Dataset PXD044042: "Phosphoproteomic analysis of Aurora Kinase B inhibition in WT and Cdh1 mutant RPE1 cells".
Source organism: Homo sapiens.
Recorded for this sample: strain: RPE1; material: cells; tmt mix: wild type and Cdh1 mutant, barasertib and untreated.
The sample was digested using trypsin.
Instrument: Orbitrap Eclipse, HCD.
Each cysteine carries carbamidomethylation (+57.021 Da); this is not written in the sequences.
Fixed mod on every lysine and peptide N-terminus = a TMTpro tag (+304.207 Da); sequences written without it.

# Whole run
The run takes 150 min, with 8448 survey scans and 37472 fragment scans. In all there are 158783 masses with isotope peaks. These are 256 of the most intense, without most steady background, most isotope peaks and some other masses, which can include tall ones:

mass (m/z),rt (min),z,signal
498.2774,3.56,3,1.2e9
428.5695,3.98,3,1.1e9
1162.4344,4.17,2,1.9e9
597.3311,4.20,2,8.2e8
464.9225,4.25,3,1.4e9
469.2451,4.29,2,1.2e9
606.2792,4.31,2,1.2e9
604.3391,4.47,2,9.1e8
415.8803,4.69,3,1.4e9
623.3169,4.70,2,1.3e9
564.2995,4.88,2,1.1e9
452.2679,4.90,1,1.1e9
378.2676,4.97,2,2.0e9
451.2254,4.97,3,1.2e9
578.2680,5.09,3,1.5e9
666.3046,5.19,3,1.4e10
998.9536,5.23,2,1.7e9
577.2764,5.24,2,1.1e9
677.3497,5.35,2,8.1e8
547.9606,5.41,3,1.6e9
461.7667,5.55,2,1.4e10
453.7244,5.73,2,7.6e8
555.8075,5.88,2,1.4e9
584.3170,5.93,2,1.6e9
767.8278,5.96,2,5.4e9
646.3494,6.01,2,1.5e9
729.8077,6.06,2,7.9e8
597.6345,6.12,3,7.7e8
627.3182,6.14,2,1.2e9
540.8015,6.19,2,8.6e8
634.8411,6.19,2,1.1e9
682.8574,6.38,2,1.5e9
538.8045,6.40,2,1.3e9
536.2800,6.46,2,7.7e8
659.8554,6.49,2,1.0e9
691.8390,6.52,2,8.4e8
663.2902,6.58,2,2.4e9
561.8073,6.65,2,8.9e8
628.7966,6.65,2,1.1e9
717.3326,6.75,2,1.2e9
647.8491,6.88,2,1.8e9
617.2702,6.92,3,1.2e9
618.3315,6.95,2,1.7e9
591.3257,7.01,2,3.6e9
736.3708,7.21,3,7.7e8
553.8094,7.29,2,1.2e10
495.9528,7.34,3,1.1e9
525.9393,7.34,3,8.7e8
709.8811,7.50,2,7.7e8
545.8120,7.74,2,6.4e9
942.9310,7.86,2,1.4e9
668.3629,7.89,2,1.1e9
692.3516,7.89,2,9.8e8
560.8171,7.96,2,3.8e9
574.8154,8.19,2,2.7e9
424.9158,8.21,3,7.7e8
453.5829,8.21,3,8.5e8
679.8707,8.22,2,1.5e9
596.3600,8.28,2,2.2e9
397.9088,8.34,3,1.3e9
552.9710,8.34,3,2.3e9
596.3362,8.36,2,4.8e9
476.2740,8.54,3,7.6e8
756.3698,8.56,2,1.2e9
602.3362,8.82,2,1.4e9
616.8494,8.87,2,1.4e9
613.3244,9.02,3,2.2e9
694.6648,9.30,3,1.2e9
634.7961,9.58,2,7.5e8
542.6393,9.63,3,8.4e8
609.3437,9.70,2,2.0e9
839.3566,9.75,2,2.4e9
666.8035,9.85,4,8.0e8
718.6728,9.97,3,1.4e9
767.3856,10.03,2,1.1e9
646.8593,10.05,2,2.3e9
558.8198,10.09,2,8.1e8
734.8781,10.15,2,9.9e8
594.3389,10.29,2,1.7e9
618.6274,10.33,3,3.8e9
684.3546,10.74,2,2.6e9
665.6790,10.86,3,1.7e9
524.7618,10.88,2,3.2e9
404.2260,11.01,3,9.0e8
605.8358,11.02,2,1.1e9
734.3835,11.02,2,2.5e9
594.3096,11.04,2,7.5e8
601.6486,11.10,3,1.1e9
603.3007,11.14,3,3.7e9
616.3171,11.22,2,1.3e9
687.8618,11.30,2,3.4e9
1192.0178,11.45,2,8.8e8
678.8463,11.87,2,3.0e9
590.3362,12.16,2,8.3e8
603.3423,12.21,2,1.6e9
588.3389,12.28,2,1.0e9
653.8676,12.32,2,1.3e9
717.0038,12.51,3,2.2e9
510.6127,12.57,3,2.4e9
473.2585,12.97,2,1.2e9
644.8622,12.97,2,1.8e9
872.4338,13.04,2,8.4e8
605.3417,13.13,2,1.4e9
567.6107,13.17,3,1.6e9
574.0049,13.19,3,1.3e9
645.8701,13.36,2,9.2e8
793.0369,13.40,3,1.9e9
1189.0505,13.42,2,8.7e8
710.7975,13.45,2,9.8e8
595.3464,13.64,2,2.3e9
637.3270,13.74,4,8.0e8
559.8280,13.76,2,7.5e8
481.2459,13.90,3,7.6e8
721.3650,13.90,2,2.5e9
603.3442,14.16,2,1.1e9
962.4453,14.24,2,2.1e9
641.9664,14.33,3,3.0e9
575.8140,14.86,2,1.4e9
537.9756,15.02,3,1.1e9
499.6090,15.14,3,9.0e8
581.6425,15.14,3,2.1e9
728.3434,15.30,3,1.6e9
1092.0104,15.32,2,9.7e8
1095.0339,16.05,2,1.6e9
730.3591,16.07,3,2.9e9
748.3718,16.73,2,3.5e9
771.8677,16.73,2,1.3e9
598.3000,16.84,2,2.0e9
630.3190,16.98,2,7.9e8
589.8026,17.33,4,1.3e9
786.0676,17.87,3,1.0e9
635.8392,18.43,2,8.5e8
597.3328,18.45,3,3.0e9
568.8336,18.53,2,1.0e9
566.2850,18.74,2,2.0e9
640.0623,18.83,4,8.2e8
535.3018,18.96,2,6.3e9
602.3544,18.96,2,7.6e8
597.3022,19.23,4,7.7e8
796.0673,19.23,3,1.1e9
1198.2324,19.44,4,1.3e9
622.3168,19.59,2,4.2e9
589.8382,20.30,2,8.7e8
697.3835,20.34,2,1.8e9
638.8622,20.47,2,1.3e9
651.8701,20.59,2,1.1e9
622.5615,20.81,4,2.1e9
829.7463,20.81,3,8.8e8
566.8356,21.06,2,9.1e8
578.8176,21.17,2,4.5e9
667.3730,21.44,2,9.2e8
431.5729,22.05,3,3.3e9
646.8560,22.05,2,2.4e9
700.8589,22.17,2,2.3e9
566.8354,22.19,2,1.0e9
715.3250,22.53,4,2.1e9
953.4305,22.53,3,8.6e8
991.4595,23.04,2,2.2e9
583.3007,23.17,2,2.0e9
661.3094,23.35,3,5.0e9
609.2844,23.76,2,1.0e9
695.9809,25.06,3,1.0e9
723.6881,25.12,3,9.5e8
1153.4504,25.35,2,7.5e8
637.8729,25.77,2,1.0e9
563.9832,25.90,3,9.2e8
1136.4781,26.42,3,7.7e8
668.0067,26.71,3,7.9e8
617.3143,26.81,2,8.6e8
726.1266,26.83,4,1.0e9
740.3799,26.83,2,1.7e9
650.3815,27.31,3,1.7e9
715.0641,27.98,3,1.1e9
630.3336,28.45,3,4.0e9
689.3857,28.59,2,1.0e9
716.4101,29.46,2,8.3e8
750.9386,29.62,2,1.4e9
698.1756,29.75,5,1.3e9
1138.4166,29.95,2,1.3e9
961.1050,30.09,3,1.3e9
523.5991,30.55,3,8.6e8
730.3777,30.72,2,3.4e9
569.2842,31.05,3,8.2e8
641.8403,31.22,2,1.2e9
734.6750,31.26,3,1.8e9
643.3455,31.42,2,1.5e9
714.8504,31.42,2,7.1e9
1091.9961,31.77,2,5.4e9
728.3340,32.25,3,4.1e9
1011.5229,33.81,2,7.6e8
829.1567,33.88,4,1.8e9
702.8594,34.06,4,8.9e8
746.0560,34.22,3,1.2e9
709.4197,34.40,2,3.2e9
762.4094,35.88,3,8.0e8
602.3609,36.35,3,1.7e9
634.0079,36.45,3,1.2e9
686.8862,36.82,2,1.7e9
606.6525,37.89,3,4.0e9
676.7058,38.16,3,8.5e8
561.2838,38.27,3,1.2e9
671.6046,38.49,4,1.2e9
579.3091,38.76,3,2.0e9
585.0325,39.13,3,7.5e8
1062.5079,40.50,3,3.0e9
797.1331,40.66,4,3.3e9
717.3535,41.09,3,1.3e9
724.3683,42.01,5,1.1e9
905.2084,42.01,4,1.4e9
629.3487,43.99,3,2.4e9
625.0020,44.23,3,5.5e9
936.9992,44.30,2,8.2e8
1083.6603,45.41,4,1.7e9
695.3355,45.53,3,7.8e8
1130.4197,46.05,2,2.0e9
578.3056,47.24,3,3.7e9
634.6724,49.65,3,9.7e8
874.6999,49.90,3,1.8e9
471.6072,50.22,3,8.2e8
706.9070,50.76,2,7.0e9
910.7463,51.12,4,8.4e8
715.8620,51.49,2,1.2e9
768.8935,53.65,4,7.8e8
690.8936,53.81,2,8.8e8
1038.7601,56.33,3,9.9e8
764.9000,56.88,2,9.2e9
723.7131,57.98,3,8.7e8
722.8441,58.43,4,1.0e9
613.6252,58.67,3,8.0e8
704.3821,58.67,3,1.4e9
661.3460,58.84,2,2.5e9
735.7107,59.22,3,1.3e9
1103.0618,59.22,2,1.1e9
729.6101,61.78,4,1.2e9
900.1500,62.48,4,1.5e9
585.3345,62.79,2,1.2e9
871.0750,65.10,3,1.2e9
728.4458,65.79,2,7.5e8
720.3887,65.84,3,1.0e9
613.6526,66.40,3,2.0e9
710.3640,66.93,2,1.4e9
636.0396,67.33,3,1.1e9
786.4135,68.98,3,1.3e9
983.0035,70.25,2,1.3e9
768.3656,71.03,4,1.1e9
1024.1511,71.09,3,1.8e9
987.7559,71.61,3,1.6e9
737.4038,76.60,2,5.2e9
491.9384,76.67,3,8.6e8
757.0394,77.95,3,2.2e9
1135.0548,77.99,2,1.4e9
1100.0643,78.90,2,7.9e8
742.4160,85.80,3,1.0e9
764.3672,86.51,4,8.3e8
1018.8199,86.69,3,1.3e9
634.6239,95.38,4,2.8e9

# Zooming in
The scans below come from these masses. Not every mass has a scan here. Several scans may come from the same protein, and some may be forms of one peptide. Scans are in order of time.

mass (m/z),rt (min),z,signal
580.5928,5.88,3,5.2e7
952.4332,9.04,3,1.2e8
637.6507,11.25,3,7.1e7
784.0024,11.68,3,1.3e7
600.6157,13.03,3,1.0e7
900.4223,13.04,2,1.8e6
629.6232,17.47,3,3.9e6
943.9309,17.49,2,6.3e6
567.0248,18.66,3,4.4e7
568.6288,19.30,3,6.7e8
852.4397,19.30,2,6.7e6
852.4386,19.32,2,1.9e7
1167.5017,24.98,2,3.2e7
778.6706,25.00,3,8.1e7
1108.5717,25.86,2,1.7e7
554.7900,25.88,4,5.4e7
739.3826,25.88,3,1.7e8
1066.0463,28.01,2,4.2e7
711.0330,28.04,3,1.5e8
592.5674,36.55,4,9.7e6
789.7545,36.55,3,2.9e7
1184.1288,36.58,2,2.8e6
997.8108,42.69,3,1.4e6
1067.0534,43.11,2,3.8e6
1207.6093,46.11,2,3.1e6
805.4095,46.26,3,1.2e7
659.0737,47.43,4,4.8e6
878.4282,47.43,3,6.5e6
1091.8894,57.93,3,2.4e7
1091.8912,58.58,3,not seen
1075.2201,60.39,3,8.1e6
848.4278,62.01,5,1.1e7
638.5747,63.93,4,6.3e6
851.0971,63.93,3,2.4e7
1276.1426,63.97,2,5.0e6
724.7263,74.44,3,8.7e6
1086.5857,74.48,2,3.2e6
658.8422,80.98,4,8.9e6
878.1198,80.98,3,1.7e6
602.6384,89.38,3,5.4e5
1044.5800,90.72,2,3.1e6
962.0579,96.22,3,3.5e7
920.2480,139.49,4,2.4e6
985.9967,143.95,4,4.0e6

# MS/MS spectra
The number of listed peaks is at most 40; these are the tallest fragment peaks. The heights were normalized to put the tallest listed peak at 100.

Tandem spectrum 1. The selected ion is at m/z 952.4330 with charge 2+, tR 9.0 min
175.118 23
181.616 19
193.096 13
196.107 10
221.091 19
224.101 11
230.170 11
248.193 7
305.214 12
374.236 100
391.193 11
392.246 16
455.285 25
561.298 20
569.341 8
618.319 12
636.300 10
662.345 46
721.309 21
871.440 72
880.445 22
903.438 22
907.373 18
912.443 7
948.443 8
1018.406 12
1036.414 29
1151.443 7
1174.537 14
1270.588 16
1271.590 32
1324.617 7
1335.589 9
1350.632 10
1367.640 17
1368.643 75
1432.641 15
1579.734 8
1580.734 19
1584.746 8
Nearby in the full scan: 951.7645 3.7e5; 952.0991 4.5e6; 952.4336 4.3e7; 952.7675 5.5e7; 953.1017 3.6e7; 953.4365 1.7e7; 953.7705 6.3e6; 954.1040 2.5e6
Peaks accounted for: 175.12 y1 | 305.21 whole tag | 392.25 b1 | 561.30 y5 | 662.35 y6 | 907.37 y8-NH3
Ranking:
#1 SPPPES[Phospho]M[Oxidation]DTPTSTR via the M+1 peak - tentative
#2 S[Phospho]PPPESM[Oxidation]DTPTSTR via the M+1 peak - speculative
From: Proliferation marker protein Ki-67 (MKI67, P46013), if the peptide is right

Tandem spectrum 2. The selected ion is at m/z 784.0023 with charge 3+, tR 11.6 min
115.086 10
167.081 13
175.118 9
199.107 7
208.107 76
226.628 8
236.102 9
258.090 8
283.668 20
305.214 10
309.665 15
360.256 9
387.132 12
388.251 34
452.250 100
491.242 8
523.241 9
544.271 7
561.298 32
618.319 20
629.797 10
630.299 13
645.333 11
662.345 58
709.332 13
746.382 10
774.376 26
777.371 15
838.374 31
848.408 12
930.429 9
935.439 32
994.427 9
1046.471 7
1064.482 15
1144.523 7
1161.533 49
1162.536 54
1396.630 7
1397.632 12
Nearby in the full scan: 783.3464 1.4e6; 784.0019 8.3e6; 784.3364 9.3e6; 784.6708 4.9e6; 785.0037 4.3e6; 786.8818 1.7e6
Peaks accounted for: 175.12 y1 | 199.11 int TP | 258.09 int PC | 305.21 whole tag | 387.13 int PCE | 452.25 b1 | 544.27 y5-NH3 | 561.30 y5 | 629.80 y12++ | 630.30 y12++ iso1 | 645.33 b3-CH4SO | 662.35 y6 | 709.33 b3 | 774.38 b4-CH4SO | 777.37 y7 | 838.37 b4 | 848.41 y8 | 935.44 y9 | 994.43 b6-H3PO4 | 1046.47 y10-H2O | 1064.48 y10 | 1161.53 y11 | 1162.54 y11 iso1
Ranking:
#1 M[Oxidation]PCESS[Phospho]PPESADTPTSTR - fair
#2 M[Oxidation]PCES[Phospho]SPPESADTPTSTR - speculative
From: Proliferation marker protein Ki-67 (MKI67, P46013)

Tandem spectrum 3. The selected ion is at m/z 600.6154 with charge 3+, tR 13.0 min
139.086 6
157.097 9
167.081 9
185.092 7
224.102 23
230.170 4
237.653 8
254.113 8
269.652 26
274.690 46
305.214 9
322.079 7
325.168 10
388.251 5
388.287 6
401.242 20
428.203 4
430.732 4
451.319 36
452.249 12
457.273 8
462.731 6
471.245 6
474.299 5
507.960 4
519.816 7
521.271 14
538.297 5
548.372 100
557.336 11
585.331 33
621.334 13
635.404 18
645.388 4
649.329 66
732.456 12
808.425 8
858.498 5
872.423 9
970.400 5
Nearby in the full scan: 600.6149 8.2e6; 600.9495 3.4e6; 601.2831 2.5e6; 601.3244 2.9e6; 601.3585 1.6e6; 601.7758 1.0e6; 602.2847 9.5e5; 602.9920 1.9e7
Peaks accounted for: 157.10 int PS-CO | 167.08 int PS-H2O | 185.09 int PS | 274.69 y2++ | 305.21 whole tag | 322.08 int PGS[Phospho] | 401.24 y5-H3PO4++ | 451.32 y1 | 452.25 b1 | 521.27 b2-H3PO4 | 548.37 y2 | 635.40 y3 | 649.33 b3-H3PO4 | 732.46 y4 | 858.50 y6-H3PO4 | 970.40 b6-H3PO4
Ranking:
#1 M[Oxidation]S[Phospho]QPGS[Phospho]PSPK - firm
From: Chromodomain-helicase-DNA-binding protein 4 (CHD4, Q14839)

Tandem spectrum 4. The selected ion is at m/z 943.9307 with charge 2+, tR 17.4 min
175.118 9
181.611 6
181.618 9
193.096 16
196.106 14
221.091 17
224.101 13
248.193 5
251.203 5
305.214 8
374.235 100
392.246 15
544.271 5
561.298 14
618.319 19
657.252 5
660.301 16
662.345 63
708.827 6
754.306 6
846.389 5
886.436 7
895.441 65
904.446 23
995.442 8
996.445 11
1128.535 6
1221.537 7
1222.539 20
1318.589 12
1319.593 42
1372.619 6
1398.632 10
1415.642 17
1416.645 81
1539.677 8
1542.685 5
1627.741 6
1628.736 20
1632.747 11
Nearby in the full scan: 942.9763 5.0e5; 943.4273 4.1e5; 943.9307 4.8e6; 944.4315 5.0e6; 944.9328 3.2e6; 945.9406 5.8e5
Peaks accounted for: 175.12 y1 | 305.21 whole tag | 544.27 y5-NH3 | 561.30 y5 | 662.35 y6 | 995.44 y9 | 1221.54 y11 | 1318.59 y12 | 1415.64 y13
Ranking:
#1 S[Phospho]PPPESMDTPTSTR - firm
From: Proliferation marker protein Ki-67 (MKI67, P46013)

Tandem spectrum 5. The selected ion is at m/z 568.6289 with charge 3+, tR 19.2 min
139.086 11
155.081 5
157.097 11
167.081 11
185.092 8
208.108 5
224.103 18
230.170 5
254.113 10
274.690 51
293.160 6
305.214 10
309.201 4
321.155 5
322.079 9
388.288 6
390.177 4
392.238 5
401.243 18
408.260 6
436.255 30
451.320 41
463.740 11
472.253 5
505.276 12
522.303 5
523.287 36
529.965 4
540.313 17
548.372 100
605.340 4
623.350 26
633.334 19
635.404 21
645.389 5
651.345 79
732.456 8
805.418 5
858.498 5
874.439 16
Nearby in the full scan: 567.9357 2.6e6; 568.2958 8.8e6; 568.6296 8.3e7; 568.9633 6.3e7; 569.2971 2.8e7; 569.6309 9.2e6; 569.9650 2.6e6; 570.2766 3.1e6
Against scan 3, the neutral mass is about 95.96 Da lighter. The peaks in common include that scan's y1, y2, y2++, y3 and y4.
Peaks accounted for: 155.08 int PG | 157.10 int PS-CO | 167.08 int PS-H2O | 185.09 int PS | 274.69 y2++ | 305.21 whole tag | 309.20 y3-H2O++ | 322.08 int PGS[Phospho] | 401.24 y5-H3PO4++ | 408.26 a1 | 436.26 b1 | 451.32 y1 | 505.28 b2-H2O | 523.29 b2 | 548.37 y2 | 623.35 a3 | 633.33 b3-H2O | 635.40 y3 | 651.35 b3 | 732.46 y4 | 805.42 b5 | 858.50 y6-H3PO4 | 874.44 b6-H3PO4
Ranking:
#1 MSQPGS[Phospho]PSPK - firm
From: Chromodomain-helicase-DNA-binding protein 4 (CHD4, Q14839)

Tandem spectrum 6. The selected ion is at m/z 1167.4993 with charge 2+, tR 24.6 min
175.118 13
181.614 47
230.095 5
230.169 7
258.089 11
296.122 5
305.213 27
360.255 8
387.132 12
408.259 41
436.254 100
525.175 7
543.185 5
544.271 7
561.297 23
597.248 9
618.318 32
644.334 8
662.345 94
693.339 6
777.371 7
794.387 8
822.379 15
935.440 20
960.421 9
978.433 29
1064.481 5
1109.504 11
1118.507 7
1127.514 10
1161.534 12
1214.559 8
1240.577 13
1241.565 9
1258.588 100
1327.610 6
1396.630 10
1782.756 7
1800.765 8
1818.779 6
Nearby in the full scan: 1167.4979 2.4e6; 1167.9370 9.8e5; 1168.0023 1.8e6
Peaks accounted for: 175.12 y1 | 230.10 int PC-CO | 258.09 int PC | 305.21 whole tag | 387.13 int PCE | 408.26 a1 | 436.25 b1 | 544.27 y5-NH3 | 561.30 y5 | 597.25 int PPESAD | 644.33 y6-H2O | 662.35 y6 | 693.34 b3 | 777.37 y7 | 794.39 a4 | 822.38 b4 | 935.44 y9 | 978.43 b6-H3PO4 | 1064.48 y10 | 1118.51 prec-H3PO4++ | 1161.53 y11 | 1240.58 y12-H2O | 1241.57 y12-NH3 | 1258.59 y12 | 1327.61 y13-H3PO4 | 1800.77 y17-H3PO4
Ranking:
#1 MPCESS[Phospho]PPESADTPTSTR - good
From: Proliferation marker protein Ki-67 (MKI67, P46013)

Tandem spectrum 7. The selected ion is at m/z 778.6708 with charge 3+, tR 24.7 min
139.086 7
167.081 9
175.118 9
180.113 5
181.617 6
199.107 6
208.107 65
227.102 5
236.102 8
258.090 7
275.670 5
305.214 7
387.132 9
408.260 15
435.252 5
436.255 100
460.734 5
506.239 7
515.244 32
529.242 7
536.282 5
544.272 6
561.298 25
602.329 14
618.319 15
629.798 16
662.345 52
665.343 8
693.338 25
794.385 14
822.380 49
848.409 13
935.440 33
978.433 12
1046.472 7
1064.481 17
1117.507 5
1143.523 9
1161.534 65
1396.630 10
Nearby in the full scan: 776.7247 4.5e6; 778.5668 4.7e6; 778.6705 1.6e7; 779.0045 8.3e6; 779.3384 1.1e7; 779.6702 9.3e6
Same neutral mass as scan 6, at another charge and at about the same time. The peaks in common include that scan's b3, b4, y1, y5, y6, y9, y10 and y11.
Peaks accounted for: 175.12 y1 | 199.11 int TP | 227.10 int PE | 258.09 int PC | 305.21 whole tag | 387.13 int PCE | 408.26 a1 | 436.26 b1 | 544.27 y5-NH3 | 561.30 y5 | 629.80 y12++ | 662.35 y6 | 665.34 a3 | 693.34 b3 | 794.39 a4 | 822.38 b4 | 848.41 y8 | 935.44 y9 | 978.43 b6-H3PO4 | 1046.47 y10-H2O | 1064.48 y10 | 1143.52 y11-H2O | 1161.53 y11
Ranking:
#1 MPCESS[Phospho]PPESADTPTSTR - good
#2 MPCES[Phospho]SPPESADTPTSTR - speculative
From: Proliferation marker protein Ki-67 (MKI67, P46013)

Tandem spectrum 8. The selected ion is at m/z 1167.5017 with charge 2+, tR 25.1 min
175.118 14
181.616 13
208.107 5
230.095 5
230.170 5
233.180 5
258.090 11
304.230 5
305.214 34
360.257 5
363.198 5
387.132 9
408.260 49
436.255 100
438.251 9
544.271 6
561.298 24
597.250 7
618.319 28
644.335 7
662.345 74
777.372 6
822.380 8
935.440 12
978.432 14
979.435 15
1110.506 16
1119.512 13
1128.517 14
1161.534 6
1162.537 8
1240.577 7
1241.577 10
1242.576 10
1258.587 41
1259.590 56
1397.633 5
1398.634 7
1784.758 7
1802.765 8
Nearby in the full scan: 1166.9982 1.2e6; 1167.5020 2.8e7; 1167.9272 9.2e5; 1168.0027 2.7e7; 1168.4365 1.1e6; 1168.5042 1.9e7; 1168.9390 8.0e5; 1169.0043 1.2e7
Same neutral mass as scan 7, at another charge and at about the same time. Recurring here: that scan's b1, b4, y1, y5, y6, y9 and y11.
Peaks accounted for: 175.12 y1 | 230.10 int PC-CO | 258.09 int PC | 305.21 whole tag | 363.20 y3 | 387.13 int PCE | 408.26 a1 | 436.26 b1 | 544.27 y5-NH3 | 561.30 y5 | 597.25 int PPESAD | 644.34 y6-H2O | 662.35 y6 | 777.37 y7 | 822.38 b4 | 935.44 y9 | 978.43 b6-H3PO4 | 979.44 b6-H3PO4 iso1 | 1161.53 y11 | 1162.54 y11 iso1 | 1240.58 y12-H2O | 1241.58 y12-H2O iso1 | 1242.58 y12-H2O iso2 | 1258.59 y12 | 1259.59 y12 iso1
Ranking:
#1 MPCESS[Phospho]PPESADTPTSTR - good
#2 MPCES[Phospho]SPPESADTPTSTR - speculative
From: Proliferation marker protein Ki-67 (MKI67, P46013)

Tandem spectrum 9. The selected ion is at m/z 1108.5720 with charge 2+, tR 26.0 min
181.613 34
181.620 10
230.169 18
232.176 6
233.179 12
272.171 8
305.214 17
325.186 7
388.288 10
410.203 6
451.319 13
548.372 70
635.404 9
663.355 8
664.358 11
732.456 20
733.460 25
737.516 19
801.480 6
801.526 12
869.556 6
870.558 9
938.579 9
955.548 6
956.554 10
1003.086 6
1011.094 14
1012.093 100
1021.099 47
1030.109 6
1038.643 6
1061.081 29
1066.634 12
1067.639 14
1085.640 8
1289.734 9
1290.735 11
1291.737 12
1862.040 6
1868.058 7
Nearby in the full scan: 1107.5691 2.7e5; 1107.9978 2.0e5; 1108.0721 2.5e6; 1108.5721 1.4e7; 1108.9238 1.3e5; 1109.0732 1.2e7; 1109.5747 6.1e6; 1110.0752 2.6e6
Against scan 5, this peptide measures about 512.26 Da heavier. The peaks in common include that scan's y1, y2, y3 and y4.
Peaks accounted for: 305.21 whole tag | 451.32 y1 | 548.37 y2 | 635.40 y3 | 732.46 y4 | 737.52 b1 | 801.48 y5-H3PO4 | 955.55 y7-H3PO4
Ranking:
#1 KMS[Phospho]QPGS[Phospho]PSPK - firm
From: Chromodomain-helicase-DNA-binding protein 4 (CHD4, Q14839)

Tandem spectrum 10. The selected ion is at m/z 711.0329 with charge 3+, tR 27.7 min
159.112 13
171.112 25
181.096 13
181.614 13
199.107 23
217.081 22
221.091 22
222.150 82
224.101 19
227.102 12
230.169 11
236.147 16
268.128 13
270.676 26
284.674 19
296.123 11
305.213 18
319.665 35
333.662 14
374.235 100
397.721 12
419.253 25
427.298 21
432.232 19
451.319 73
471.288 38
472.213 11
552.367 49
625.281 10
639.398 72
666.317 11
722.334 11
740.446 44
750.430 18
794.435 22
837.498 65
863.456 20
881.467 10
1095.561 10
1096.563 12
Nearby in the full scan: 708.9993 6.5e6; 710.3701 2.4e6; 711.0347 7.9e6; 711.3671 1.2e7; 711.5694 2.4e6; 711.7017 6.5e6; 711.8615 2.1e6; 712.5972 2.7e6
Peaks accounted for: 171.11 int TP-CO | 181.10 int TP-H2O | 199.11 int TP | 217.08 int ES | 227.10 int PE | 305.21 whole tag | 419.25 y5++ | 451.32 y1 | 471.29 b2-H3PO4 | 472.21 b1 | 552.37 y2 | 625.28 int PPESVD | 639.40 y3 | 666.32 b3 | 740.45 y4 | 794.44 b5-H3PO4 | 837.50 y5 | 881.47 b6-H3PO4 | 1095.56 b8-H3PO4 | 1096.56 b8-H3PO4 iso1
Ranking:
#1 S[Phospho]PPPESVDTPTSTK - firm
From: Proliferation marker protein Ki-67 (MKI67, P46013)

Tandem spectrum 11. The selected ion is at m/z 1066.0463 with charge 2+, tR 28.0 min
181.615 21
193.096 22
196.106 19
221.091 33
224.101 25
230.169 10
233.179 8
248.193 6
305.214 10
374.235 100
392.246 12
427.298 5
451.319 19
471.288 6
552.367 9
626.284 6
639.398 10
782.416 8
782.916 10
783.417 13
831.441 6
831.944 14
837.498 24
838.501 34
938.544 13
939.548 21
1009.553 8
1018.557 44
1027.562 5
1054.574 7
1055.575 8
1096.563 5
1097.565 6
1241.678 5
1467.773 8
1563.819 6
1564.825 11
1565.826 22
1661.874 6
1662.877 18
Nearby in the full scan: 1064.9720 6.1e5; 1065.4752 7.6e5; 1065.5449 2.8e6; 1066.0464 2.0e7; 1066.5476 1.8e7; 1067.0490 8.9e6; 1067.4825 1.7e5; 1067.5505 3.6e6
Same neutral mass as scan 10, in a different charge state and at about the same time. The peaks in common include scan 10's y1, y2, y3 and y5.
Peaks accounted for: 305.21 whole tag | 451.32 y1 | 471.29 b2-H3PO4 | 552.37 y2 | 639.40 y3 | 837.50 y5 | 938.54 y6
Ranking:
#1 S[Phospho]PPPESVDTPTSTK - fair
#2 SPPPES[Phospho]VDTPTSTK - speculative
From: Proliferation marker protein Ki-67 (MKI67, P46013)

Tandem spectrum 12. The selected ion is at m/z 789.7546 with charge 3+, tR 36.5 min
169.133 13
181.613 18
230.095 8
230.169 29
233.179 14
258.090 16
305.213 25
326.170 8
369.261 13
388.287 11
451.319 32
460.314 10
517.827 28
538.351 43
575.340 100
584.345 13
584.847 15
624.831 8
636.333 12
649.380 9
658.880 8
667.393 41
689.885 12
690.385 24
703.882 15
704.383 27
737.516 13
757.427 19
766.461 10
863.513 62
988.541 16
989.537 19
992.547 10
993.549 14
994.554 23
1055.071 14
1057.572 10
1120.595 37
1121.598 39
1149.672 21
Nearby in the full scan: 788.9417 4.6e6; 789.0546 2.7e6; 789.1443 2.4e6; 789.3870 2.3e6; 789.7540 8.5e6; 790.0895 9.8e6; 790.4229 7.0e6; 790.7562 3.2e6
Peaks accounted for: 230.10 int PC-CO | 258.09 int PC | 305.21 whole tag | 326.17 int PVE | 369.26 b1++ | 451.32 y1 | 460.31 b3-H3PO4++ | 517.83 b4-H3PO4++ | 538.35 y2 | 575.34 b5-H3PO4++ | 649.38 y3-H2O | 667.39 y3 | 703.88 b7-H3PO4++ | 737.52 b1 | 766.46 y4 | 863.51 y5 | 1120.60 y7 | 1121.60 y7 iso1 | 1149.67 b5-H3PO4
Ranking:
#1 KLS[Phospho]DDPCPVESK - firm
From: Mediator of RNA polymerase II transcription subunit 14 (MED14, O60244)

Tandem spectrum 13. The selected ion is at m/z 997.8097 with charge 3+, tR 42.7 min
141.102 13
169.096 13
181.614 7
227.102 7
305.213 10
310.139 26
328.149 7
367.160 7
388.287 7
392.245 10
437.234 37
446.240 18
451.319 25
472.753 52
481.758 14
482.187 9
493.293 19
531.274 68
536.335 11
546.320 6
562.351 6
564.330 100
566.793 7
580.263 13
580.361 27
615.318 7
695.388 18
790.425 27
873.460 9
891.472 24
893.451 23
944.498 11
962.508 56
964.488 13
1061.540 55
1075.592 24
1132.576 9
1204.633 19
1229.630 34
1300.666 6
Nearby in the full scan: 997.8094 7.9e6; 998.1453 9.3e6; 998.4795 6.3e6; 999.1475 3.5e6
Peaks accounted for: 141.10 int AP-CO | 169.10 int AP | 227.10 int PE | 305.21 whole tag | 310.14 int PET-H2O | 328.15 int PET | 392.25 b1 | 451.32 y1 | 493.29 b2 | 531.27 y7-H3PO4++ | 536.34 a3 | 546.32 b3-H2O | 562.35 y2-H2O | 564.33 b3 | 566.79 y8-H3PO4++ | 580.26 y7++ | 580.36 y2 | 615.32 y9-H3PO4++ | 695.39 y3 | 790.43 b5 | 873.46 b6-H2O | 891.47 b6 | 893.45 y5-H3PO4 | 944.50 b7-H2O | 962.51 b7 | 964.49 y6-H3PO4 | 1061.54 y7-H3PO4 | 1075.59 b8 | 1132.58 y8-H3PO4 | 1204.63 b9 | 1229.63 y9-H3PO4 | 1300.67 y10-H3PO4
Ranking:
#1 STAPETAIECTQAPAPAS[Phospho]EDEK - firm
From: Chromodomain-helicase-DNA-binding protein 4 (CHD4, Q14839)

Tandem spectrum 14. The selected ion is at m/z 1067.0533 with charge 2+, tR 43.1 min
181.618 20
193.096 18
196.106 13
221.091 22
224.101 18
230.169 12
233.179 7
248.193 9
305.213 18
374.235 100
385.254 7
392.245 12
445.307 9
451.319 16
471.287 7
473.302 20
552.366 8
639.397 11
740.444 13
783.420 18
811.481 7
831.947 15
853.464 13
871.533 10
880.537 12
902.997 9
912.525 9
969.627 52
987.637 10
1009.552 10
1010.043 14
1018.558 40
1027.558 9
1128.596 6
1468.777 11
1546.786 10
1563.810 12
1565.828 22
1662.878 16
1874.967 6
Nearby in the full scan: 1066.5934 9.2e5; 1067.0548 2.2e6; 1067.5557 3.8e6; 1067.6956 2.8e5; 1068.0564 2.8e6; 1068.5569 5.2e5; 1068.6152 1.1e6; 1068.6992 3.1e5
Peaks accounted for: 305.21 whole tag | 451.32 y1 | 471.29 b2-H3PO4 | 552.37 y2 | 639.40 y3 | 740.44 y4 | 811.48 y5 | 912.53 y6 | 1009.55 y7-H2O | 1027.56 y7 | 1128.60 y8
Ranking:
#1 S[Phospho]PPPELTDTATSTK - good
From: Proliferation marker protein Ki-67 (MKI67, P46013)

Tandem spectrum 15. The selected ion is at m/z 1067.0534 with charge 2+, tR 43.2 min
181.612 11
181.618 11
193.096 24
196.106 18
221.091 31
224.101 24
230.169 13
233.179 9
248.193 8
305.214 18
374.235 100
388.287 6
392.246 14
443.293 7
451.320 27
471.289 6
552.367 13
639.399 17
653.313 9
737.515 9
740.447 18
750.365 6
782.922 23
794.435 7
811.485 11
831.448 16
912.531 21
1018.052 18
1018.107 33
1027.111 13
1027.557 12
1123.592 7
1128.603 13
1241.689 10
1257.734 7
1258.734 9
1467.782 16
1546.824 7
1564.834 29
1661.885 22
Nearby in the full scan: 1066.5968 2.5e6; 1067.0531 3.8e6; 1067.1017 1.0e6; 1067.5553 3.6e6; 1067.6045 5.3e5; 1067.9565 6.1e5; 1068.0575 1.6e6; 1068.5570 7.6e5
The same precursor as scan 14 and at about the same time. Shared peaks include that scan's y1, y2, y3, y4, y5, y6, y7 and y8.
Peaks accounted for: 305.21 whole tag | 451.32 y1 | 471.29 b2-H3PO4 | 552.37 y2 | 639.40 y3 | 653.31 int PPELTD | 740.45 y4 | 782.92 y12++ | 794.44 b5-H3PO4 | 811.49 y5 | 831.45 y13++ | 912.53 y6 | 1027.56 y7 | 1123.59 b8-H3PO4 | 1128.60 y8 | 1241.69 y9 | 1467.78 y11 | 1546.82 y12-H2O | 1564.83 y12 | 1661.89 y13
Ranking:
#1 S[Phospho]PPPELTDTATSTK - firm
From: Proliferation marker protein Ki-67 (MKI67, P46013)

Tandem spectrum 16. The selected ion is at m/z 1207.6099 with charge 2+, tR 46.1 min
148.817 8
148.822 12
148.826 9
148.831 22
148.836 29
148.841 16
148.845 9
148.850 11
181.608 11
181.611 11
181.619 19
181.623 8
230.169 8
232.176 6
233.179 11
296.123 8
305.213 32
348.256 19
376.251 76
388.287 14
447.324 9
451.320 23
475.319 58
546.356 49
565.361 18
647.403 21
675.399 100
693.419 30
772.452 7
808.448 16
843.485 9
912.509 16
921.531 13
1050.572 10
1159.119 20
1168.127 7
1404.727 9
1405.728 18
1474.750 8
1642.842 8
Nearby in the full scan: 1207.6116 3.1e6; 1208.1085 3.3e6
Peaks accounted for: 305.21 whole tag | 348.26 a1 | 376.25 b1 | 447.32 a2 | 451.32 y1 | 475.32 b2 | 546.36 b3 | 565.36 y2 | 647.40 a4 | 675.40 b4 | 693.42 y3 | 772.45 b5 | 808.45 y4 | 843.49 b6 | 912.51 b7-H3PO4 | 921.53 y5 | 1050.57 y6 | 1404.73 y9
Ranking:
#1 AVAEPAS[Phospho]PEQELDQNK - firm
From: Proliferation marker protein Ki-67 (MKI67, P46013)

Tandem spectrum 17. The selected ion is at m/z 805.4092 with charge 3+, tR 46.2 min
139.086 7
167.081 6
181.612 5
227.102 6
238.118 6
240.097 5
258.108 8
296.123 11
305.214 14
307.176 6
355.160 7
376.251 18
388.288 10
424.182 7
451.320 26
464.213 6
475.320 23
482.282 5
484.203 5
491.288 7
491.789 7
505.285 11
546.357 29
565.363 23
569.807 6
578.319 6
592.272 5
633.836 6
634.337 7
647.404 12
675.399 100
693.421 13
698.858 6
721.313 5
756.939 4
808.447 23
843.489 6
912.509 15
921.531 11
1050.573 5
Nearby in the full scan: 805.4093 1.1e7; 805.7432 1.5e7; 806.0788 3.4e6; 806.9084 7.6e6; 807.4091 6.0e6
Same neutral mass as scan 16, at another charge and at about the same time. Shared peaks include scan 16's b4, b6, y1, y2, y3, y4, y5 and y6.
Peaks accounted for: 227.10 int EP | 240.10 int EQ-H2O | 258.11 int EQ | 305.21 whole tag | 355.16 int PEQ | 376.25 b1 | 451.32 y1 | 475.32 b2 | 484.20 int PEQE | 546.36 b3 | 565.36 y2 | 647.40 a4 | 675.40 b4 | 693.42 y3 | 808.45 y4 | 843.49 b6 | 912.51 b7-H3PO4 | 921.53 y5 | 1050.57 y6
Ranking:
#1 AVAEPAS[Phospho]PEQELDQNK - firm
From: Proliferation marker protein Ki-67 (MKI67, P46013)

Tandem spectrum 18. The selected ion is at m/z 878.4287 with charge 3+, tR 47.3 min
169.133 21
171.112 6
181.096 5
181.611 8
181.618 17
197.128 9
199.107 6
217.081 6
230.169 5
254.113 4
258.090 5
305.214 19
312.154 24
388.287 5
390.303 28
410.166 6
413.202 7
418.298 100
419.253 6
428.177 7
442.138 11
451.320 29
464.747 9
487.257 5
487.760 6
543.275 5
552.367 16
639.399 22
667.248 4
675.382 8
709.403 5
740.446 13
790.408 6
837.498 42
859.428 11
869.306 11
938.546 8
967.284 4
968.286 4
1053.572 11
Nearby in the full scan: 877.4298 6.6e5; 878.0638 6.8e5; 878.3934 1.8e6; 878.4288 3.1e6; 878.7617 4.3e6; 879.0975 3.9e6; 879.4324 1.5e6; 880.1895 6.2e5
Peaks accounted for: 169.13 int PV-CO | 171.11 int TP-CO | 181.10 int TP-H2O | 197.13 int PV | 199.11 int TP | 217.08 int DT | 258.09 int PC | 305.21 whole tag | 312.15 int DPV | 390.30 a1 | 413.20 int PVDT | 418.30 b1 | 419.25 y5++ | 428.18 int PQSD | 451.32 y1 | 552.37 y2 | 639.40 y3 | 675.38 b3 | 740.45 y4 | 790.41 b4 | 837.50 y5 | 859.43 b5-H3PO4 | 938.55 y6 | 1053.57 y7
Ranking:
#1 IPCDS[Phospho]PQSDPVDTPTSTK - good
From: Proliferation marker protein Ki-67 (MKI67, P46013)

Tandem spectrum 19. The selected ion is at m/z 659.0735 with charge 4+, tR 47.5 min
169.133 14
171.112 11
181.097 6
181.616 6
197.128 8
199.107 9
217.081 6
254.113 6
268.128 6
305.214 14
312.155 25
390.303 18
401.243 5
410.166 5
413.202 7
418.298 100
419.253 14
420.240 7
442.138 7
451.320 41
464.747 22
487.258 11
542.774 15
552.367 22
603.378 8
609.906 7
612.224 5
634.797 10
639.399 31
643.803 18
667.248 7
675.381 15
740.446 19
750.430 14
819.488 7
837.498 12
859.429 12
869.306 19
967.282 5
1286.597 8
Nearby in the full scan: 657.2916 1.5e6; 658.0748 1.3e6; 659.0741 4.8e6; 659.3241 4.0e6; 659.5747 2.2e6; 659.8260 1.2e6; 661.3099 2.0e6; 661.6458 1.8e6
The same neutral mass as scan 18, in a different charge state and at about the same time. The peaks in common include scan 18's b1, b3, y1, y2, y3, y4, y5 and y5++.
Peaks accounted for: 169.13 int PV-CO | 171.11 int TP-CO | 181.10 int TP-H2O | 197.13 int PV | 199.11 int TP | 217.08 int DT | 305.21 whole tag | 312.16 int DPV | 390.30 a1 | 413.20 int PVDT | 418.30 b1 | 419.25 y5++ | 451.32 y1 | 552.37 y2 | 639.40 y3 | 675.38 b3 | 740.45 y4 | 819.49 y5-H2O | 837.50 y5 | 859.43 b5-H3PO4 | 1286.60 b9-H3PO4
Ranking:
#1 IPCDS[Phospho]PQSDPVDTPTSTK - firm
From: Proliferation marker protein Ki-67 (MKI67, P46013)

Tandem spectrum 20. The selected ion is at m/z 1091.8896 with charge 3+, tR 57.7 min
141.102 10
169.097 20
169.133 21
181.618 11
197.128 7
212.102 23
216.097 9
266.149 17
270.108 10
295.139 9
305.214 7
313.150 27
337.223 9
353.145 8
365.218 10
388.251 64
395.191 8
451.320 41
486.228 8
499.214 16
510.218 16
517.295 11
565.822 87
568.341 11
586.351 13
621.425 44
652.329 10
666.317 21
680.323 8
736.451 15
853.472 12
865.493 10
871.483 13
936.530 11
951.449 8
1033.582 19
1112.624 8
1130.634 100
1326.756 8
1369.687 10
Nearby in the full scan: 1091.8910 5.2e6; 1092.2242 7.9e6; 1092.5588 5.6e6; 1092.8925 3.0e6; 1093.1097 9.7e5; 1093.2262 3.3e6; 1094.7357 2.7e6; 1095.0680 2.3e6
Peaks accounted for: 141.10 int PA-CO | 169.10 int PA | 169.13 int PV-CO | 197.13 int PV | 212.10 int PN | 216.10 int NT | 266.15 int PAP | 270.11 int PGD | 295.14 int PNT-H2O | 305.21 whole tag | 313.15 int PNT | 365.22 int PAPV | 395.19 int PPAE | 451.32 y1 | 486.23 b1 | 499.21 int PGDTQ | 510.22 int PPAED | 517.30 y7++ | 565.82 y8++ | 586.35 b3-H3PO4 | 621.43 y3 | 666.32 b3-H2O | 736.45 y4 | 865.49 y5 | 871.48 b6-H3PO4 | 936.53 y6 | 951.45 b6-H2O | 1033.58 y7 | 1112.62 y8-H2O | 1130.63 y8 | 1326.76 y10 | 1369.69 b11-H3PO4
Ranking:
#1 T[Phospho]PTPSTPGDTQPNTPAPVPPAEDGIK - good
From: Chromodomain-helicase-DNA-binding protein 4 (CHD4, Q14839)

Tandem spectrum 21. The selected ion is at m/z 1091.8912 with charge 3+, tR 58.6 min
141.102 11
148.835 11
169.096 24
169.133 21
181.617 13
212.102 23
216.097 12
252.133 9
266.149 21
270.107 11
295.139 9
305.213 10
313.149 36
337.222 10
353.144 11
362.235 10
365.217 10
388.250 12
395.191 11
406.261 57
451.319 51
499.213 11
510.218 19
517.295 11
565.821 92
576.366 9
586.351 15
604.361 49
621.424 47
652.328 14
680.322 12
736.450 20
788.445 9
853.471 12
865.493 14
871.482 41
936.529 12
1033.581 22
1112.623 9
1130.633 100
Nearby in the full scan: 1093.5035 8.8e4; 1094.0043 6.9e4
The same precursor as scan 20. A modification may sit on another residue here, which would move the fragments between the two sites. The peaks in common include scan 20's y3, y4, y5, y6, y7, y7++, y8 and y8++.
Peaks accounted for: 141.10 int PA-CO | 169.10 int PA | 212.10 int PN | 216.10 int NT | 266.15 int PAP | 270.11 int PGD | 295.14 int PNT-H2O | 305.21 whole tag | 313.15 int PNT | 365.22 int PAPV | 395.19 int PPAE | 406.26 b1 | 451.32 y1 | 499.21 int PGDTQ | 510.22 int PPAED | 517.30 y7++ | 565.82 y8++ | 576.37 a3 | 586.35 b3-H2O | 604.36 b3 | 621.42 y3 | 736.45 y4 | 788.45 b5 | 865.49 y5 | 871.48 b6-H3PO4 | 936.53 y6 | 1033.58 y7 | 1112.62 y8-H2O | 1130.63 y8
Ranking:
#1 TPTPST[Phospho]PGDTQPNTPAPVPPAEDGIK - fair
From: Chromodomain-helicase-DNA-binding protein 4 (CHD4, Q14839), if the peptide is right

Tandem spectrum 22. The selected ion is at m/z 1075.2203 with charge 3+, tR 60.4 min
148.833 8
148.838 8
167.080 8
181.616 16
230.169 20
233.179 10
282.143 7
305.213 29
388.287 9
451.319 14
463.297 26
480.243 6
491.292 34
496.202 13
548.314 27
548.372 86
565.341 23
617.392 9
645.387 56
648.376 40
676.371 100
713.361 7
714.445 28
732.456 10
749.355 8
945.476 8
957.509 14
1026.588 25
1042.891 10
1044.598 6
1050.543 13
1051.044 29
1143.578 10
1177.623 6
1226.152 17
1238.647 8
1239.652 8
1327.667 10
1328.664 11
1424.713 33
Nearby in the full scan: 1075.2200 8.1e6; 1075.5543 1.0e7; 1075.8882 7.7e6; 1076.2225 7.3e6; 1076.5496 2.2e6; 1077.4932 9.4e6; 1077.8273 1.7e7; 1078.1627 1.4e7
Peaks accounted for: 282.14 int PPS | 305.21 whole tag | 451.32 y1 | 463.30 a1 | 480.24 int PPSPT | 491.29 b1 | 496.20 int PPDAD | 548.31 b2 | 548.37 y2 | 617.39 y3-H3PO4 | 648.38 a3 | 676.37 b3 | 714.45 y4-H3PO4 | 957.51 b6 | 1026.59 y7-H3PO4 | 1050.54 b17++ | 1051.04 b17++ iso1 | 1327.67 y10-H3PO4 | 1328.66 y10-H3PO4 iso1
Ranking:
#1 WGQPPSPTPVPRPPDADPNTPS[Phospho]PK - tentative
#2 WGQPPSPTPVPRPPDADPNT[Phospho]PSPK - speculative
From: Chromodomain-helicase-DNA-binding protein 4 (CHD4, Q14839)

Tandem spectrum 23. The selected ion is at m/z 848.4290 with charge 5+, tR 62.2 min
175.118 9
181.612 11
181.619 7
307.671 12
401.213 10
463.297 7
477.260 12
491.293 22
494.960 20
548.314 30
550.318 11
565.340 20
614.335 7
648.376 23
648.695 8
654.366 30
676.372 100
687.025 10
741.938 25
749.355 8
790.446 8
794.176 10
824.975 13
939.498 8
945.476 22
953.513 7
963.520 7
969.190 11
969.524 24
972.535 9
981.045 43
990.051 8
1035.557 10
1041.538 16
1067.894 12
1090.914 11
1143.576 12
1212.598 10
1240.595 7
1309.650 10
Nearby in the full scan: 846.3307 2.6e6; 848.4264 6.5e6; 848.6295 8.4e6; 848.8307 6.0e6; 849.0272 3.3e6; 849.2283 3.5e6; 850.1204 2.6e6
Peaks accounted for: 175.12 y1 | 307.67 y5++ | 401.21 y3 | 463.30 a1 | 477.26 y8++ | 491.29 b1 | 494.96 y10+++ | 548.31 b2 | 614.34 y5 | 648.38 a3 | 676.37 b3 | 687.03 y15+++ | 741.94 y10++ | 824.98 y12-H3PO4++ | 939.50 b6-H3PO4 | 953.51 y8 | 981.05 y15-H3PO4++ | 1041.54 b17-H3PO4++
Ranking:
#1 WGQPPS[Phospho]PTPVPRPPDADPNTPS[Phospho]PKPLEGRPER - fair
#2 WGQPPSPT[Phospho]PVPRPPDADPNTPS[Phospho]PKPLEGRPER - speculative
From: Chromodomain-helicase-DNA-binding protein 4 (CHD4, Q14839)

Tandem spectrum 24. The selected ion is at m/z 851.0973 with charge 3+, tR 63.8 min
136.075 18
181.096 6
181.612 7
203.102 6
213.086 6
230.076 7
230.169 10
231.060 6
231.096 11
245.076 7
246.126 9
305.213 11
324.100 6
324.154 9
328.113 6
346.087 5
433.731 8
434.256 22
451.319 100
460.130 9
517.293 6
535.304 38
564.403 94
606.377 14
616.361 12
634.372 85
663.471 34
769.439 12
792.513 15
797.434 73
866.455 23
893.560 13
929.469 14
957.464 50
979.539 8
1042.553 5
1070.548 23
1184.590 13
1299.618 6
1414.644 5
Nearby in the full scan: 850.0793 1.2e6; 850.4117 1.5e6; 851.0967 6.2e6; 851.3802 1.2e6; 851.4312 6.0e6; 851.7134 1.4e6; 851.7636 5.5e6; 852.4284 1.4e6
Peaks accounted for: 136.08 Imm-Y | 203.10 int ET-CO | 213.09 int ET-H2O | 230.08 int ND | 231.06 int DD | 231.10 int ET | 245.08 int DE | 305.21 whole tag | 324.10 int YC | 346.09 int DDD | 434.26 b1 | 451.32 y1 | 460.13 int NDDD | 517.29 b2-H2O | 535.30 b2 | 564.40 y2 | 606.38 a3 | 616.36 b3-H2O | 634.37 b3 | 663.47 y3 | 769.44 a4 | 792.51 y4 | 797.43 b4 | 893.56 y5 | 929.47 a5 | 957.46 b5 | 1042.55 a6 | 1070.55 b6 | 1184.59 b7 | 1299.62 b8 | 1414.64 b9
Ranking:
#1 ETVYCLNDDDETEVLK - firm
From: X-ray repair cross-complementing protein 5 (XRCC5, P13010)

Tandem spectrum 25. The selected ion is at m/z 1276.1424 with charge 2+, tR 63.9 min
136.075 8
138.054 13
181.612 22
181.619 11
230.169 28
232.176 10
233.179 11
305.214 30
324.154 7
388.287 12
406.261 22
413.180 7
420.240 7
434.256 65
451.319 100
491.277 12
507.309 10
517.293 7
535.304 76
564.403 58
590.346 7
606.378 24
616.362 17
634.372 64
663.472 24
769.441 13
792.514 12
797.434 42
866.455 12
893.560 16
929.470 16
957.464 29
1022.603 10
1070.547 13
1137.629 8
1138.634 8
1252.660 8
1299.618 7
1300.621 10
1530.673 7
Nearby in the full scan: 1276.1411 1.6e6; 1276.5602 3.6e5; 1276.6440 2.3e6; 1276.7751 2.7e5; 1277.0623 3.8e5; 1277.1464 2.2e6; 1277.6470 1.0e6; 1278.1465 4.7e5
Same neutral mass as scan 24, at another charge and at about the same time. Shared peaks include scan 24's b5, b6, b8, y1, y2, y3, y4 and y5.
Peaks accounted for: 136.08 Imm-Y | 305.21 whole tag | 406.26 a1 | 434.26 b1 | 451.32 y1 | 507.31 a2 | 517.29 b2-H2O | 535.30 b2 | 564.40 y2 | 606.38 a3 | 616.36 b3-H2O | 634.37 b3 | 663.47 y3 | 769.44 a4 | 792.51 y4 | 797.43 b4 | 893.56 y5 | 929.47 a5 | 957.46 b5 | 1022.60 y6 | 1070.55 b6 | 1137.63 y7 | 1138.63 y7 iso1 | 1252.66 y8 | 1299.62 b8 | 1300.62 b8 iso1
Ranking:
#1 ETVYCLNDDDETEVLK - firm
From: X-ray repair cross-complementing protein 5 (XRCC5, P13010)

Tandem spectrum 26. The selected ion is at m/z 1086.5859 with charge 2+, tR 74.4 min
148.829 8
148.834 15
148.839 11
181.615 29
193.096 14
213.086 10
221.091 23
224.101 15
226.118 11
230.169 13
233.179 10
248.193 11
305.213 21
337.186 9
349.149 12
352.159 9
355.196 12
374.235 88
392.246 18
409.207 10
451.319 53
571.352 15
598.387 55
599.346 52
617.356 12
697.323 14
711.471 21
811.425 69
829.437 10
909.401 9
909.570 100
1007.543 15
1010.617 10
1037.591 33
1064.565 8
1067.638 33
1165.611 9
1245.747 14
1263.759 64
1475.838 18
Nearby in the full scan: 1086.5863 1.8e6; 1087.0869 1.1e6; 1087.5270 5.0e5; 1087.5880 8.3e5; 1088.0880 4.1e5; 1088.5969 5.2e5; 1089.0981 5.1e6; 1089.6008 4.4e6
Peaks accounted for: 213.09 int PD | 226.12 int PQ | 305.21 whole tag | 355.20 int PVGT | 409.21 int PDPV | 451.32 y1 | 598.39 y2 | 599.35 b3-H3PO4 | 697.32 b3 | 711.47 y3 | 811.43 b5-H3PO4 | 909.40 b5 | 909.57 y5 | 1007.54 b7-H3PO4 | 1010.62 y6 | 1037.59 prec-H3PO4++ | 1064.57 b8-H3PO4 | 1067.64 y7 | 1165.61 b9-H3PO4 | 1245.75 y9-H2O | 1263.76 y9 | 1475.84 y11
Ranking:
#1 S[Phospho]PQPDPVGTPTIFK - firm
From: Proliferation marker protein Ki-67 (MKI67, P46013)

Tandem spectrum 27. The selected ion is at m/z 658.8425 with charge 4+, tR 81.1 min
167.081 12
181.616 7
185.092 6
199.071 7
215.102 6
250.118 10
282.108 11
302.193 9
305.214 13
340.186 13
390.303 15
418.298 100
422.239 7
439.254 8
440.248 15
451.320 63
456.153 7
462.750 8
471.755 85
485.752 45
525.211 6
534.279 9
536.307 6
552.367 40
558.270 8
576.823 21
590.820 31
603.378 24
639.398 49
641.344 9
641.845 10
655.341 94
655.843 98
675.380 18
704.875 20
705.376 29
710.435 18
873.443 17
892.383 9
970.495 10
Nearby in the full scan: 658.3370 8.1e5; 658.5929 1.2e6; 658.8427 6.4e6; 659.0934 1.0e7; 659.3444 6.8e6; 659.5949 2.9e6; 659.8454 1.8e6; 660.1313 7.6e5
Peaks accounted for: 305.21 whole tag | 340.19 int PLE | 390.30 a1 | 418.30 b1 | 439.25 int PLEV | 451.32 y1 | 536.31 int PPLEV | 552.37 y2 | 639.40 y3 | 675.38 b3 | 710.44 y4 | 873.44 b5-H3PO4 | 970.50 b6-H3PO4
Ranking:
#1 IPCES[Phospho]PPLEVVDTTASTK - good
From: Proliferation marker protein Ki-67 (MKI67, P46013)

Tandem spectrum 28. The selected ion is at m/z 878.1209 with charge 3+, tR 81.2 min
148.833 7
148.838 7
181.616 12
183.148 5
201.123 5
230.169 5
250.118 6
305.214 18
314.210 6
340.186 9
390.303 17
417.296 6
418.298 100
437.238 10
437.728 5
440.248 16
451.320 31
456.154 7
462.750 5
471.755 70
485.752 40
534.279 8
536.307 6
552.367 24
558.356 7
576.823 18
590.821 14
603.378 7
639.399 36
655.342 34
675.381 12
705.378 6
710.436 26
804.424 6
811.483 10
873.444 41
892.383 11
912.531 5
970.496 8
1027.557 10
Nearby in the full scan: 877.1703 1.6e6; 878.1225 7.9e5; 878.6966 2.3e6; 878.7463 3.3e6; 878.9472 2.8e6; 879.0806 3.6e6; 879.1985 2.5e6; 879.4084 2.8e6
Same neutral mass as scan 27, in a different charge state and at about the same time. The peaks in common include that scan's b1, b3, y1, y2, y3 and y4.
Peaks accounted for: 305.21 whole tag | 340.19 int PLE | 390.30 a1 | 418.30 b1 | 437.24 int PPLE | 451.32 y1 | 536.31 int PPLEV | 552.37 y2 | 639.40 y3 | 675.38 b3 | 710.44 y4 | 804.42 b4 | 811.48 y5 | 873.44 b5-H3PO4 | 912.53 y6 | 970.50 b6-H3PO4 | 1027.56 y7
Ranking:
#1 IPCES[Phospho]PPLEVVDTTASTK - firm
From: Proliferation marker protein Ki-67 (MKI67, P46013)

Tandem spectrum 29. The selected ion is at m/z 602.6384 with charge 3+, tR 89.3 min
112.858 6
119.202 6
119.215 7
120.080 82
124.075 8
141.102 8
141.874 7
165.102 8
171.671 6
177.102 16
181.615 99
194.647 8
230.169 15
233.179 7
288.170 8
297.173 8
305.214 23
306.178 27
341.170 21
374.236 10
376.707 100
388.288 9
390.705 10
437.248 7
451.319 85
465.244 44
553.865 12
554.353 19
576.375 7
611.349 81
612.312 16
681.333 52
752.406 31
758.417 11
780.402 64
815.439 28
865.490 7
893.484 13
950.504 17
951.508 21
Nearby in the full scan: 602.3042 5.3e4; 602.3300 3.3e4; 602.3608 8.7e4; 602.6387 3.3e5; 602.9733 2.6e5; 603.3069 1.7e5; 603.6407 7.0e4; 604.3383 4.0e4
Peaks accounted for: 120.08 Imm-F | 305.21 whole tag | 306.18 y2++ | 437.25 a1 | 451.32 y1 | 465.24 b1 | 611.35 y2 | 612.31 b2 | 681.33 b3-H3PO4 | 758.42 y3 | 780.40 b4-H3PO4 | 815.44 y4 | 893.48 b5-H3PO4 | 950.50 b6-H3PO4 | 951.51 b6-H3PO4 iso1
Ranking:
#1 CFS[Phospho]VLGFCK - firm
From: X-ray repair cross-complementing protein 5 (XRCC5, P13010)

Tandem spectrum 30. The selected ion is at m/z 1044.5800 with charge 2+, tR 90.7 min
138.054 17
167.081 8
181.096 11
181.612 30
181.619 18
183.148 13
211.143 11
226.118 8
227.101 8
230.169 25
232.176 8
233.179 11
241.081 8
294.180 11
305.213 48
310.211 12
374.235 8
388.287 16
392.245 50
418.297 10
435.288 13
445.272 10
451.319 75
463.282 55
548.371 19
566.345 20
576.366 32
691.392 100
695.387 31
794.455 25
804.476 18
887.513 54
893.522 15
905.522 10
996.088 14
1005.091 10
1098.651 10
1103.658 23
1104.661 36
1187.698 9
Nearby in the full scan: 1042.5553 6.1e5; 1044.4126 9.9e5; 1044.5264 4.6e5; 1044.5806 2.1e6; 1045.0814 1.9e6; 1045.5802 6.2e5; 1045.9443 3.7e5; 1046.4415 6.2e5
Peaks accounted for: 183.15 int PI-CO | 211.14 int PI | 305.21 whole tag | 310.21 int PIV | 392.25 b1 | 435.29 a2 | 445.27 b2-H2O | 451.32 y1 | 463.28 b2 | 548.37 a3 | 566.35 y2 | 576.37 b3 | 691.39 b4 | 695.39 y3 | 794.46 y4 | 804.48 b5 | 887.51 b6-H3PO4 | 893.52 y5 | 1103.66 y7
Ranking:
#1 SAIDLT[Phospho]PIVVEDK - firm
From: Chromodomain-helicase-DNA-binding protein 4 (CHD4, Q14839)

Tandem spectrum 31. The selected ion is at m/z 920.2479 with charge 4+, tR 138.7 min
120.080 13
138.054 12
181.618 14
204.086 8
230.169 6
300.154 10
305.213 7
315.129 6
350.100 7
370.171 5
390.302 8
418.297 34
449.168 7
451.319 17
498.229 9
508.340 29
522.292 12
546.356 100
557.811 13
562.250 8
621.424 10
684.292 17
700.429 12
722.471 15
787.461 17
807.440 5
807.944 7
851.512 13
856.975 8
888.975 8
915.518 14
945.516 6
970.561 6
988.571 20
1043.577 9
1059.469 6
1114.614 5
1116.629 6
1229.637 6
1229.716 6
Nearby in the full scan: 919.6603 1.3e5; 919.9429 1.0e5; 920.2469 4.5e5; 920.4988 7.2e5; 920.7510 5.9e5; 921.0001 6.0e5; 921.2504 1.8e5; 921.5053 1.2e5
Peaks accounted for: 120.08 Imm-F | 300.15 int LDA | 305.21 whole tag | 315.13 int QAD | 350.10 int SM[Oxidation]D | 370.17 int QPGS | 390.30 a1 | 418.30 b1 | 449.17 int VSM[Oxidation]D | 451.32 y1 | 498.23 int PGSQQ | 508.34 y2 | 546.36 b2 | 621.42 y3 | 700.43 b4 | 722.47 y4 | 787.46 b5 | 851.51 y5 | 856.98 y13-CH4SO++ | 888.98 y13++ | 915.52 b6 | 945.52 y14++ | 970.56 y6-H2O | 988.57 y6 | 1043.58 b7 | 1114.61 b8 | 1116.63 y7 | 1229.64 b9 | 1229.72 y8
Ranking:
#1 IQPGSQQADFLDALIVSM[Oxidation]DVIQHETIGK - firm
From: X-ray repair cross-complementing protein 5 (XRCC5, P13010)

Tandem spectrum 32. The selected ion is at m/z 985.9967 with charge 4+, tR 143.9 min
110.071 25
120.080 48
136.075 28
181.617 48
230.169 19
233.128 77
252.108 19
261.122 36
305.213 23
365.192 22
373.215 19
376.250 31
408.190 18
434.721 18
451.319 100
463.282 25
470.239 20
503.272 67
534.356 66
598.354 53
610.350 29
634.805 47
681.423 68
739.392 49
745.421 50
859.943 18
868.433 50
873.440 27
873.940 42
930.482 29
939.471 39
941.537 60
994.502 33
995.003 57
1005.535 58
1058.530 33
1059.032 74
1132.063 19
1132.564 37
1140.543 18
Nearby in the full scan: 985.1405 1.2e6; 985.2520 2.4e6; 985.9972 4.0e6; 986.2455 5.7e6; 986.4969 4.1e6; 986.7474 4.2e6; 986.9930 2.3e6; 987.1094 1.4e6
Peaks accounted for: 110.07 Imm-H | 120.08 Imm-F | 136.08 Imm-Y | 233.13 int PY-CO | 252.11 int NH | 261.12 int PY | 305.21 whole tag | 365.19 int INH | 373.22 y3++ | 376.25 b1 | 408.19 int PYF | 451.32 y1 | 463.28 b2 | 503.27 y5++ | 534.36 y2-CH4SO | 598.35 y2 | 610.35 b3 | 681.42 y3-CH4SO | 739.39 b4 | 745.42 y3 | 868.43 b5 | 873.44 b13++ | 873.94 b13++ iso1 | 939.47 b6 | 941.54 y5-CH4SO | 994.50 b15++ | 995.00 b15++ iso1 | 1005.54 y5 | 1058.53 b16++ | 1059.03 b16++ iso1 | 1132.06 b17++ | 1132.56 b17++ iso1 | 1140.54 b8
Ranking:
#1 ASFEEASNQLINHIEQFLDTNETPYFM[Oxidation]K - firm
From: X-ray repair cross-complementing protein 5 (XRCC5, P13010)

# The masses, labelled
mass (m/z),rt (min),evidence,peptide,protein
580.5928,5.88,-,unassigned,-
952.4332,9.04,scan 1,SPPPES[Phospho]M[Oxidation]DTPTSTR via the M+1 peak (only a guess),"MKI67, if the peptide is right"
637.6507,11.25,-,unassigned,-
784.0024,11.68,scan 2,M[Oxidation]PCESS[Phospho]PPESADTPTSTR (site uncertain),MKI67
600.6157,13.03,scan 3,M[Oxidation]S[Phospho]QPGS[Phospho]PSPK,CHD4
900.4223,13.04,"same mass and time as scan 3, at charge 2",M[Oxidation]S[Phospho]QPGS[Phospho]PSPK,CHD4
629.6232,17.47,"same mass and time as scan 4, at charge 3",S[Phospho]PPPESMDTPTSTR,MKI67
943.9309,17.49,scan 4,S[Phospho]PPPESMDTPTSTR,MKI67
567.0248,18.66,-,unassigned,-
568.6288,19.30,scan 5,MSQPGS[Phospho]PSPK,CHD4
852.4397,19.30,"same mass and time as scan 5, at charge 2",MSQPGS[Phospho]PSPK,CHD4
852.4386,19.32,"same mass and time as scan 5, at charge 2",MSQPGS[Phospho]PSPK,CHD4
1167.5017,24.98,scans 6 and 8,MPCESS[Phospho]PPESADTPTSTR,MKI67
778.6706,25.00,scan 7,MPCESS[Phospho]PPESADTPTSTR (site uncertain),MKI67
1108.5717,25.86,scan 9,KMS[Phospho]QPGS[Phospho]PSPK,CHD4
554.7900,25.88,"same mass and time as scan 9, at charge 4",KMS[Phospho]QPGS[Phospho]PSPK,CHD4
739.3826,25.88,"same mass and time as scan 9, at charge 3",KMS[Phospho]QPGS[Phospho]PSPK,CHD4
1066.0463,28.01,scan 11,S[Phospho]PPPESVDTPTSTK (site uncertain),MKI67
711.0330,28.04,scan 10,S[Phospho]PPPESVDTPTSTK,MKI67
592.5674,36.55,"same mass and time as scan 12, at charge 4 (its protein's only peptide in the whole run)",KLS[Phospho]DDPCPVESK,MED14 (rests on one peptide)
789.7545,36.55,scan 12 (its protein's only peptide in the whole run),KLS[Phospho]DDPCPVESK,MED14 (rests on one peptide)
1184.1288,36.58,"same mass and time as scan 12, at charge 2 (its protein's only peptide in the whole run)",KLS[Phospho]DDPCPVESK,MED14 (rests on one peptide)
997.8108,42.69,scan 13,STAPETAIECTQAPAPAS[Phospho]EDEK,CHD4
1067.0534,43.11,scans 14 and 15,S[Phospho]PPPELTDTATSTK,MKI67
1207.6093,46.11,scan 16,AVAEPAS[Phospho]PEQELDQNK,MKI67
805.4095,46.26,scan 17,AVAEPAS[Phospho]PEQELDQNK,MKI67
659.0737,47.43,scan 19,IPCDS[Phospho]PQSDPVDTPTSTK,MKI67
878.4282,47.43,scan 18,IPCDS[Phospho]PQSDPVDTPTSTK,MKI67
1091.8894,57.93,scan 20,T[Phospho]PTPSTPGDTQPNTPAPVPPAEDGIK,CHD4
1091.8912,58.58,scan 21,TPTPST[Phospho]PGDTQPNTPAPVPPAEDGIK (uncertain),"CHD4, if the peptide is right"
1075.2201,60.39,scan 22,WGQPPSPTPVPRPPDADPNTPS[Phospho]PK (site uncertain),CHD4
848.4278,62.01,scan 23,WGQPPS[Phospho]PTPVPRPPDADPNTPS[Phospho]PKPLEGRPER (site uncertain),CHD4
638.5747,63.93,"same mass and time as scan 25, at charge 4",ETVYCLNDDDETEVLK,XRCC5
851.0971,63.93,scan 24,ETVYCLNDDDETEVLK,XRCC5
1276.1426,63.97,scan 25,ETVYCLNDDDETEVLK,XRCC5
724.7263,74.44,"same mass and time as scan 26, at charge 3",S[Phospho]PQPDPVGTPTIFK,MKI67
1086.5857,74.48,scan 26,S[Phospho]PQPDPVGTPTIFK,MKI67
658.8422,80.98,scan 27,IPCES[Phospho]PPLEVVDTTASTK,MKI67
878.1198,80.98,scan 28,IPCES[Phospho]PPLEVVDTTASTK,MKI67
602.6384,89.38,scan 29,CFS[Phospho]VLGFCK,XRCC5
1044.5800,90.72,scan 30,SAIDLT[Phospho]PIVVEDK,CHD4
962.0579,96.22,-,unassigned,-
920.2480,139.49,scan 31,IQPGSQQADFLDALIVSM[Oxidation]DVIQHETIGK,XRCC5
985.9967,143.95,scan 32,ASFEEASNQLINHIEQFLDTNETPYFM[Oxidation]K,XRCC5

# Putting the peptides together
- Scans 2, 4, 6, 7, 8, 10, 11, 14, 15, 16, 17, 18, 19, 26, 27 and 28: 8 peptides of Proliferation marker protein Ki-67 (MKI67, P46013). These scans cover residues 302-317, 1131-1144, 1249-1266, 1371-1388, 2105-2118, 2223-2236, 2588-2601 and 2704-2721 of its 3256 residues. Scan 1 may belong here too.
- Scans 3, 5, 9, 13, 20, 22, 23 and 30: 7 peptides of Chromodomain-helicase-DNA-binding protein 4 (CHD4, Q14839). These scans cover residues 510-541, 1529-1565, 1585-1606 and 1648-1660 of its 1912 residues. Scan 21 may belong here too.
- Scans 24, 25, 29, 31 and 32: 4 peptides of X-ray repair cross-complementing protein 5 (XRCC5, P13010). These scans cover residues 98-125, 292-307, 339-347 and 607-634 of its 732 residues.